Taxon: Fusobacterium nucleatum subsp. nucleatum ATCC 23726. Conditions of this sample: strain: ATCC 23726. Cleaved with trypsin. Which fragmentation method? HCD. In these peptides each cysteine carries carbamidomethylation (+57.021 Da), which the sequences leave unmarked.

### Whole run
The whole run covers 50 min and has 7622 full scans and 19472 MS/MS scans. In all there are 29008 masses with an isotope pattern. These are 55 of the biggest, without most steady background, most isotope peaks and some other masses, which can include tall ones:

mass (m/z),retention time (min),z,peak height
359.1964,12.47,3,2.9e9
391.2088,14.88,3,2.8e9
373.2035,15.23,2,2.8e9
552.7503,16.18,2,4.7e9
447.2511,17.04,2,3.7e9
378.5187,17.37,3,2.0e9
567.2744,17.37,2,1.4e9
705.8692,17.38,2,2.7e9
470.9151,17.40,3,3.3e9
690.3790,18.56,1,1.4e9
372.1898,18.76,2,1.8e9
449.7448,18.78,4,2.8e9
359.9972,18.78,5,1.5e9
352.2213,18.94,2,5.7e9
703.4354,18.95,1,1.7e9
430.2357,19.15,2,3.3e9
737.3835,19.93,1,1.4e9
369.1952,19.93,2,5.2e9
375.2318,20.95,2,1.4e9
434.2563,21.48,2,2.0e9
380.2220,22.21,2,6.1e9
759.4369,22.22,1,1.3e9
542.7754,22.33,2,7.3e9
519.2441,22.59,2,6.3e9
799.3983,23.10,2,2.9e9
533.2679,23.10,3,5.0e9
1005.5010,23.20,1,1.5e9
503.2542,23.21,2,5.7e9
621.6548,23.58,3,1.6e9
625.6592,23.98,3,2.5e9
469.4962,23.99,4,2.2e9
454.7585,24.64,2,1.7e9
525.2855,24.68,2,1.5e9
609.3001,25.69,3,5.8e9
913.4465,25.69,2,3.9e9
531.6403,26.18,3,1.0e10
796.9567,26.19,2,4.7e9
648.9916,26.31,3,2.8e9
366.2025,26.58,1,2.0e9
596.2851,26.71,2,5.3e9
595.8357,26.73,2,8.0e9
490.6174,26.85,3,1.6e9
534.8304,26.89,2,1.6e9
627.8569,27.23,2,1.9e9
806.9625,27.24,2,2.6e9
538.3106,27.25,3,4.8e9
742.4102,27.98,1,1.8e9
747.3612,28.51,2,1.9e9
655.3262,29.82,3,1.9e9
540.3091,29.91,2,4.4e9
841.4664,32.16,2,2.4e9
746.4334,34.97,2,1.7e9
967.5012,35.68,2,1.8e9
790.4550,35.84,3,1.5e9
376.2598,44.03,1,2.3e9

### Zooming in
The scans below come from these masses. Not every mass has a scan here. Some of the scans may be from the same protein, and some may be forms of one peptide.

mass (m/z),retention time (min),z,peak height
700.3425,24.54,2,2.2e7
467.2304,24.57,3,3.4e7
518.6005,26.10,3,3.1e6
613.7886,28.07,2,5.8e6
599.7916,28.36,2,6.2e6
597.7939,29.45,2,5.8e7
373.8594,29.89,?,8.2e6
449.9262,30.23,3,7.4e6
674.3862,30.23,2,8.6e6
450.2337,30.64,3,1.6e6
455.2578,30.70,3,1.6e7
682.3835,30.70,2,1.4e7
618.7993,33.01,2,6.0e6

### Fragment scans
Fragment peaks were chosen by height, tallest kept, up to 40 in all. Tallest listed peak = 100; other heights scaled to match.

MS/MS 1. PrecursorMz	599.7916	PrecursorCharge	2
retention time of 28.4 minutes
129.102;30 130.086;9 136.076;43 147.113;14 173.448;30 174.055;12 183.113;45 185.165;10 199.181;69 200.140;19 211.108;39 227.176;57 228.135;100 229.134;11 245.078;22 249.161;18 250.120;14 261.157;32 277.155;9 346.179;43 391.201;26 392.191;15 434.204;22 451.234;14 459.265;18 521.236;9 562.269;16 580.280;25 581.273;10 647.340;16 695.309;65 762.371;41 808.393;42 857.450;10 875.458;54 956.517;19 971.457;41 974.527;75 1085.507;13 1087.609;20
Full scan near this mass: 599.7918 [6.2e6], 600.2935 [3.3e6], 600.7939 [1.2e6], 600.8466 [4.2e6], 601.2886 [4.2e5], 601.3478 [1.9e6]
Fragment annotation: 147.113 y1, 261.157 y2, 451.234 y3, 580.280 y4, 695.309 y5, 808.393 y6, 971.457 y7, 1085.507 y8, 228.135 b2, 391.201 b3, 129.102 y1-18, 130.086 y1-17, 434.204 y3-17, 562.269 y4-18, 211.108 b2-17, 200.140 a2, 245.078 internal-DE, 136.076 imm(Y)
Proposed peptides:
#1 LNYLDEW[Trp->Kynurenin]NK [90%]

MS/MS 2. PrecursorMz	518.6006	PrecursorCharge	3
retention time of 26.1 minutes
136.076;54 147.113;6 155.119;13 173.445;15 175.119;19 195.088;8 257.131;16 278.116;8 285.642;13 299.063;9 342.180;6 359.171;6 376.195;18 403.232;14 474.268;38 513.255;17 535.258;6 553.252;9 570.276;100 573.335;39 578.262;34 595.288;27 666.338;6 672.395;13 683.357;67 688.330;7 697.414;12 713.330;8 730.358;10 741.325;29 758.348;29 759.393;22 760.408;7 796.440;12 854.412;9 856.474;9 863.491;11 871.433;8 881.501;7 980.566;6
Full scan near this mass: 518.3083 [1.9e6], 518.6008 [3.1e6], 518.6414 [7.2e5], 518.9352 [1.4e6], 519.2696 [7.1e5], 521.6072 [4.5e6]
Fragment annotation: 175.119 y1, 376.195 y3, 513.255 y4, 257.131 y4^2, 570.276 y5, 285.642 y5^2, 683.357 y6, 342.180 y6^2, 796.440 y7, 155.119 b1, 595.288 b4, 758.348 b5, 871.433 b6, 359.171 y3-17, 553.252 y5-17, 666.338 y6-17, 578.262 b4-17, 741.325 b5-17, 854.412 b6-17, 730.358 a5, 195.088 internal-GH, 278.116 internal-YN, 136.076 imm(Y)
Proposed peptides:
#1 [Delta:H(2)C(2)]-KYYNYLIGHNSR [90%]

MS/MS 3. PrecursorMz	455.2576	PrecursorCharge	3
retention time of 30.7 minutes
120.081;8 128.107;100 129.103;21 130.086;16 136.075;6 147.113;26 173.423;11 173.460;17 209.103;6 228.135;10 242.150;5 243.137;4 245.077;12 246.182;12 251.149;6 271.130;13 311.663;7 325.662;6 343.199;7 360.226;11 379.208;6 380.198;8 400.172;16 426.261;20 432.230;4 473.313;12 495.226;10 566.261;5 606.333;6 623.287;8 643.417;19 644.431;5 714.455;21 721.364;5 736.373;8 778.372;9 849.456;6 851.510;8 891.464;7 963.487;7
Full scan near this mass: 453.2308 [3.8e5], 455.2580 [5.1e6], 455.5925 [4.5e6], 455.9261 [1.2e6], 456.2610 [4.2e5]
Fragment annotation: 147.113 y1, 246.182 y2, 360.226 y3, 473.313 y4, 643.417 y6, 714.455 y7, 851.510 y8, 426.261 y8^2, 271.130 b2, 400.172 b3, 325.662 b5^2, 778.372 b7, 891.464 b8, 129.103 y1-18, 130.086 y1-17, 343.199 y3-17, 128.107 a1, 243.137 a2, 209.103 internal-HA, 228.135 internal-LN, 242.150 internal-AGI, 245.077 internal-DE, 251.149 internal-LH, 379.208 internal-LHAG, 495.226 internal-DELH
Proposed peptides:
#1 [Acetyl]-LDELHAGILNVK [85%]

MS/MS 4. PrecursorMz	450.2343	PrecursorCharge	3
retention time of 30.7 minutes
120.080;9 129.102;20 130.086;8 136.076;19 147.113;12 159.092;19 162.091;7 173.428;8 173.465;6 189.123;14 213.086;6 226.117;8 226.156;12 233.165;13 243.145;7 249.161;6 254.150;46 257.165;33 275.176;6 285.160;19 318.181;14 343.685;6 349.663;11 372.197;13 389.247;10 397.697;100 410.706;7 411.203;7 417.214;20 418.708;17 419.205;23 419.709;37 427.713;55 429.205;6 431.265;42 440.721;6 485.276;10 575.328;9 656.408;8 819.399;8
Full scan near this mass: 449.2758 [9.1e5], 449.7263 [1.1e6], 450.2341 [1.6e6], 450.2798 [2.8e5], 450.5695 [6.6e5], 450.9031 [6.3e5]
Fragment annotation: 147.113 y1, 389.247 y3, 575.328 y4, 819.399 y6, 254.150 b2, 417.214 b3, 129.102 y1-18, 130.086 y1-17, 343.685 y5-18^2, 226.156 a2, 136.076 imm(Y), 159.092 imm(W)
Proposed peptides:
#1 [Delta:H(2)C(2)]-LNYLDEWNKK [85%]

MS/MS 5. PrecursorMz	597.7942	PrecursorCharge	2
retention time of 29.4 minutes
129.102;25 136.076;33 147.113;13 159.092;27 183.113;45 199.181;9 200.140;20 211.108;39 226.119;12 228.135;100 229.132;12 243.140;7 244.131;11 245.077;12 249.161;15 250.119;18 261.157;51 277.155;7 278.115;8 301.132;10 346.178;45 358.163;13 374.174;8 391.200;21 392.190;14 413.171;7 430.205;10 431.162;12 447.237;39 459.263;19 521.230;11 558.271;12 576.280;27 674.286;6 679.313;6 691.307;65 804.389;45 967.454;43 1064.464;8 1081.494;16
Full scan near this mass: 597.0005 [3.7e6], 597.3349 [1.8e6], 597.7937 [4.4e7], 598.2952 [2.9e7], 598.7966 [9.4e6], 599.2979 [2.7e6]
Against scan 1, this peptide measures about 3.99 Da lighter. The peaks in common include that scan's b2, b3, y1 and y2. Moved by the same mass: scan 1's y3 to 447.237, y4 to 576.280, y5 to 691.307, y6 to 804.389, y7 to 967.454.
Fragment annotation: 147.113 y1, 261.157 y2, 447.237 y3, 576.280 y4, 691.307 y5, 804.389 y6, 967.454 y7, 1081.494 y8, 228.135 b2, 391.200 b3, 129.102 y1-18, 244.131 y2-17, 430.205 y3-17, 558.271 y4-18, 674.286 y5-17, 1064.464 y8-17, 211.108 b2-17, 374.174 b3-17, 200.140 a2, 245.077 internal-DE, 249.161 internal-YL-28, 250.119 internal-NY-28, 277.155 internal-YL, 278.115 internal-NY, 301.132 internal-WN, 358.163 internal-LDE, 521.230 internal-YLDE, 136.076 imm(Y), 159.092 imm(W)
Proposed peptides:
#1 LNYLDEWNK [99%]

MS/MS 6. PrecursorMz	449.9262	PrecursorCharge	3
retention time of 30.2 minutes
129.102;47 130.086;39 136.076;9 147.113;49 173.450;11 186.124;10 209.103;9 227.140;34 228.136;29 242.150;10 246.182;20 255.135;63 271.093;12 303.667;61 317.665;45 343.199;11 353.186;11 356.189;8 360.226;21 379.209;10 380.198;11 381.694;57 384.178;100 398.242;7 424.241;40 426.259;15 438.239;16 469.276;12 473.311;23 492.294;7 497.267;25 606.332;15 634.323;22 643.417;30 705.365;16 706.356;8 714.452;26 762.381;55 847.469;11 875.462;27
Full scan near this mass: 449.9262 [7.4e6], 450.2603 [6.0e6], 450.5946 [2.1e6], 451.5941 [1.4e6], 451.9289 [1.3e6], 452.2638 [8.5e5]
Against scan 3, the neutral mass is about 15.99 Da lighter. Recurring here: that scan's y1, y2, y3, y4, y6, y7 and y8^2. Moved by the same mass, divided by the ion's charge: that scan's b2 to 255.135, b3 to 384.178, b5^2 to 317.665, b7 to 762.381, b8 to 875.462.
Fragment annotation: 147.113 y1, 246.182 y2, 360.226 y3, 473.311 y4, 643.417 y6, 714.452 y7, 426.259 y8^2, 255.135 b2, 384.178 b3, 497.267 b4, 634.323 b5, 317.665 b5^2, 705.365 b6, 353.186 b6^2, 762.381 b7, 381.694 b7^2, 875.462 b8, 438.239 b8^2, 129.102 y1-18, 130.086 y1-17, 343.199 y3-17, 227.140 a2, 606.332 a5, 847.469 a8, 209.103 internal-HA, 228.136 internal-LN, 242.150 internal-AGI, 379.209 internal-LHAG, 380.198 internal-ELH, 398.242 internal-GILN
Proposed peptides:
#1 [Delta:H(2)C(2)]-LDELHAGILNVK [90%]

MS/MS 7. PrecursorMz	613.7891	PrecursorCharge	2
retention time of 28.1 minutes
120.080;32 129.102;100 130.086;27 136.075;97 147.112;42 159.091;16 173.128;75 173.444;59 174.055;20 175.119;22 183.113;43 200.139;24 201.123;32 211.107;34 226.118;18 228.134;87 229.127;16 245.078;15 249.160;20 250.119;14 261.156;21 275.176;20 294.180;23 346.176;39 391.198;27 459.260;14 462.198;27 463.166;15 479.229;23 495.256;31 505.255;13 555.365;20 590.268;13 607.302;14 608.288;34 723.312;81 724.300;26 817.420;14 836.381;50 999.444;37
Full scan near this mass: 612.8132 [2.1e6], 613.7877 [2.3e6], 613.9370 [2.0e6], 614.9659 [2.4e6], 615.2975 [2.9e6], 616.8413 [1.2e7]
Relative to scan 5, this peptide measures about 31.99 Da heavier. Shared peaks include that scan's b2, b3, y1 and y2. Shifted by that mass: scan 5's y3 to 479.229, y6 to 836.381, y7 to 999.444.
Fragment annotation: 147.112 y1, 261.156 y2, 479.229 y3, 836.381 y6, 999.444 y7, 228.134 b2, 391.198 b3, 129.102 y1-18, 130.086 y1-17, 462.198 y3-17, 211.107 b2-17, 200.139 a2, 136.075 imm(Y), 159.091 imm(W)
Proposed peptides:
#1 LNYLDEW[Dioxidation]NK [90%]

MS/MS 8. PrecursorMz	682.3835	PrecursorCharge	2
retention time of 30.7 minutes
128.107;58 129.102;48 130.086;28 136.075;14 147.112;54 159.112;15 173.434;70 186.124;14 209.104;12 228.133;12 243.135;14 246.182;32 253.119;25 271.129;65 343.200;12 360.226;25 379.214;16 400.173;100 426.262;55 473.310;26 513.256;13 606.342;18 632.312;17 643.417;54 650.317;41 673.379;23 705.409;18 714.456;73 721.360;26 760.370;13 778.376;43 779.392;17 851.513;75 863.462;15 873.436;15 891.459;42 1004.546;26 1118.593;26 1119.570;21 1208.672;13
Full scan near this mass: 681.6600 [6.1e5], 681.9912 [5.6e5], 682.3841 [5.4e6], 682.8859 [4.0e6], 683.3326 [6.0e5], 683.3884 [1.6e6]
Same neutral mass as scan 3, at another charge and at about the same time. Recurring here: that scan's y1, y2, y3, y4, y6, y7, y8 and y8^2.
Fragment annotation: 147.112 y1, 246.182 y2, 360.226 y3, 473.310 y4, 643.417 y6, 714.456 y7, 851.513 y8, 426.262 y8^2, 1208.672 y11, 271.129 b2, 400.173 b3, 513.256 b4, 650.317 b5, 721.360 b6, 778.376 b7, 891.459 b8, 1004.546 b9, 1118.593 b10, 129.102 y1-18, 130.086 y1-17, 343.200 y3-17, 253.119 b2-18, 632.312 b5-18, 760.370 b7-18, 128.107 a1, 243.135 a2, 863.462 a8, 673.379 prec-18^2, 209.104 internal-HA
Proposed peptides:
#1 [Acetyl]-LDELHAGILNVK [90%]

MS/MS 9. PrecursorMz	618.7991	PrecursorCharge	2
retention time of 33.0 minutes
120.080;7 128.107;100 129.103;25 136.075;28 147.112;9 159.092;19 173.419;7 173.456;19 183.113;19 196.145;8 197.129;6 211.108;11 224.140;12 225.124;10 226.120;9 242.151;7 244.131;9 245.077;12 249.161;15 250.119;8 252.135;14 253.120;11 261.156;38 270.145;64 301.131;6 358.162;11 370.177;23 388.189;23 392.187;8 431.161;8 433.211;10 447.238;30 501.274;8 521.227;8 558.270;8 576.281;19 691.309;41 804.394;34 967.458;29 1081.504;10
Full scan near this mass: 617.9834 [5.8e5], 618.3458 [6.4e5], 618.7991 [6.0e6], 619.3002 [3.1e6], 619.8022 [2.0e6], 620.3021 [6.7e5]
Relative to scan 5, this peptide measures about 42.01 Da heavier. Recurring here: that scan's y1, y2, y3, y4, y5, y6, y7 and y8. Moved by the same mass: scan 5's b2 to 270.145, b3 to 433.211.
Fragment annotation: 147.112 y1, 261.156 y2, 447.238 y3, 576.281 y4, 691.309 y5, 804.394 y6, 967.458 y7, 1081.504 y8, 270.145 b2, 433.211 b3, 129.103 y1-18, 244.131 y2-17, 558.270 y4-18, 252.135 b2-18, 253.120 b2-17, 128.107 a1, 242.151 a2, 245.077 internal-DE, 301.131 internal-WN, 358.162 internal-LDE, 392.187 internal-YLD, 431.161 internal-DEW, 521.227 internal-YLDE, 136.075 imm(Y), 159.092 imm(W)
Proposed peptides:
#1 [Acetyl]-LNYLDEWNK [85%]

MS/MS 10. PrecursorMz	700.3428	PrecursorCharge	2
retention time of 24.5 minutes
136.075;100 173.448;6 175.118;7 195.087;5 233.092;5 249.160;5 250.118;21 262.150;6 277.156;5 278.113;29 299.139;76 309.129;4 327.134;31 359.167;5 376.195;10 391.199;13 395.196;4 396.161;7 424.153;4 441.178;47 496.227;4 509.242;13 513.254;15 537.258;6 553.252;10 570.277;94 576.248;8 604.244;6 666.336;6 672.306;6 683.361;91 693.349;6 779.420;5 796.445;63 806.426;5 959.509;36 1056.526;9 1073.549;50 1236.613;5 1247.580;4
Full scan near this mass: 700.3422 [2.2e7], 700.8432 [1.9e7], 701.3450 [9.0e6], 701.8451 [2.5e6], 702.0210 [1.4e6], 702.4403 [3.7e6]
Relative to scan 2, the neutral mass is about 154.11 Da lighter. The peaks in common include scan 2's y1, y3, y4, y5, y6 and y7. Moved by the same mass: scan 2's b4 to 441.178 (b3 here), b5 to 604.244 (b4 here).
Fragment annotation: 175.118 y1, 262.150 y2, 376.195 y3, 513.254 y4, 570.277 y5, 683.361 y6, 796.445 y7, 959.509 y8, 1073.549 y9, 1236.613 y10, 327.134 b2, 441.178 b3, 604.244 b4, 359.167 y3-17, 496.227 y4-17, 553.252 y5-17, 666.336 y6-17, 779.420 y7-17, 1056.526 y9-17, 424.153 b3-17, 299.139 a2, 576.248 a4, 195.087 internal-GH, 249.160 internal-YL-28, 250.118 internal-YN-28, 277.156 internal-YL, 278.113 internal-YN, 309.129 internal-GHN, 391.199 internal-NYL, 396.161 internal-GHNS, 136.075 imm(Y)
Proposed peptides:
#1 YYNYLIGHNSR [99%]

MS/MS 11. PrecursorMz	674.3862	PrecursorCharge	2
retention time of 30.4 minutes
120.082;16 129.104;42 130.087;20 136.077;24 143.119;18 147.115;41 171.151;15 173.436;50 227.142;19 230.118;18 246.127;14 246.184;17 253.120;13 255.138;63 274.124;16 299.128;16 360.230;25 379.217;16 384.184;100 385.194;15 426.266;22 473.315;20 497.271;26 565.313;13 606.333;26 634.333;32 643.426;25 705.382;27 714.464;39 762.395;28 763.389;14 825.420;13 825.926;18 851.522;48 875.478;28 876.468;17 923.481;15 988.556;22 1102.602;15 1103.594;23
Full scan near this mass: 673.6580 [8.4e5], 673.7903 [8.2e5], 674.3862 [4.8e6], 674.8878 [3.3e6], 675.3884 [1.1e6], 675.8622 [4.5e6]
The same neutral mass as scan 6, at another charge and at about the same time. Shared peaks include scan 6's b8, y1, y2, y3, y4, y6, y7 and y8^2.
Fragment annotation: 147.115 y1, 246.184 y2, 360.230 y3, 473.315 y4, 643.426 y6, 714.464 y7, 851.522 y8, 426.266 y8^2, 255.138 b2, 384.184 b3, 497.271 b4, 634.333 b5, 762.395 b7, 875.478 b8, 988.556 b9, 1102.602 b10, 129.104 y1-18, 130.087 y1-17, 227.142 a2, 606.333 a5, 379.217 internal-LHAG
Proposed peptides:
#1 [Delta:H(2)C(2)]-LDELHAGILNVK [90%]

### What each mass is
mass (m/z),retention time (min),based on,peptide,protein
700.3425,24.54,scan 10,YYNYLIGHNSR,degT
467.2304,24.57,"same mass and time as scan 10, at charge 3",YYNYLIGHNSR,degT
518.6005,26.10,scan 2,[Delta:H(2)C(2)]-KYYNYLIGHNSR,degT
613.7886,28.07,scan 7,LNYLDEW[Dioxidation]NK,degT
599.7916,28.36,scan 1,LNYLDEW[Trp->Kynurenin]NK,degT
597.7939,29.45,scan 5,LNYLDEWNK,degT
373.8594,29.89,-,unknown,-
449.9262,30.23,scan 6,[Delta:H(2)C(2)]-LDELHAGILNVK,degT
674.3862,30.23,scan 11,[Delta:H(2)C(2)]-LDELHAGILNVK,degT
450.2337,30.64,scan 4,[Delta:H(2)C(2)]-LNYLDEWNKK,degT
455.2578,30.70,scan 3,[Acetyl]-LDELHAGILNVK,degT
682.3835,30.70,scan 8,[Acetyl]-LDELHAGILNVK,degT
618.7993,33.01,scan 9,[Acetyl]-LNYLDEWNK,degT

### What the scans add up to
- Scans 1, 2, 3, 4, 5, 6, 7, 8, 9, 10 and 11: 5 peptides of DegT/DnrJ/EryC1/StrS aminotransferase family protein (degT, D5RFH1). These scans cover residues 256-289 of its 402 residues.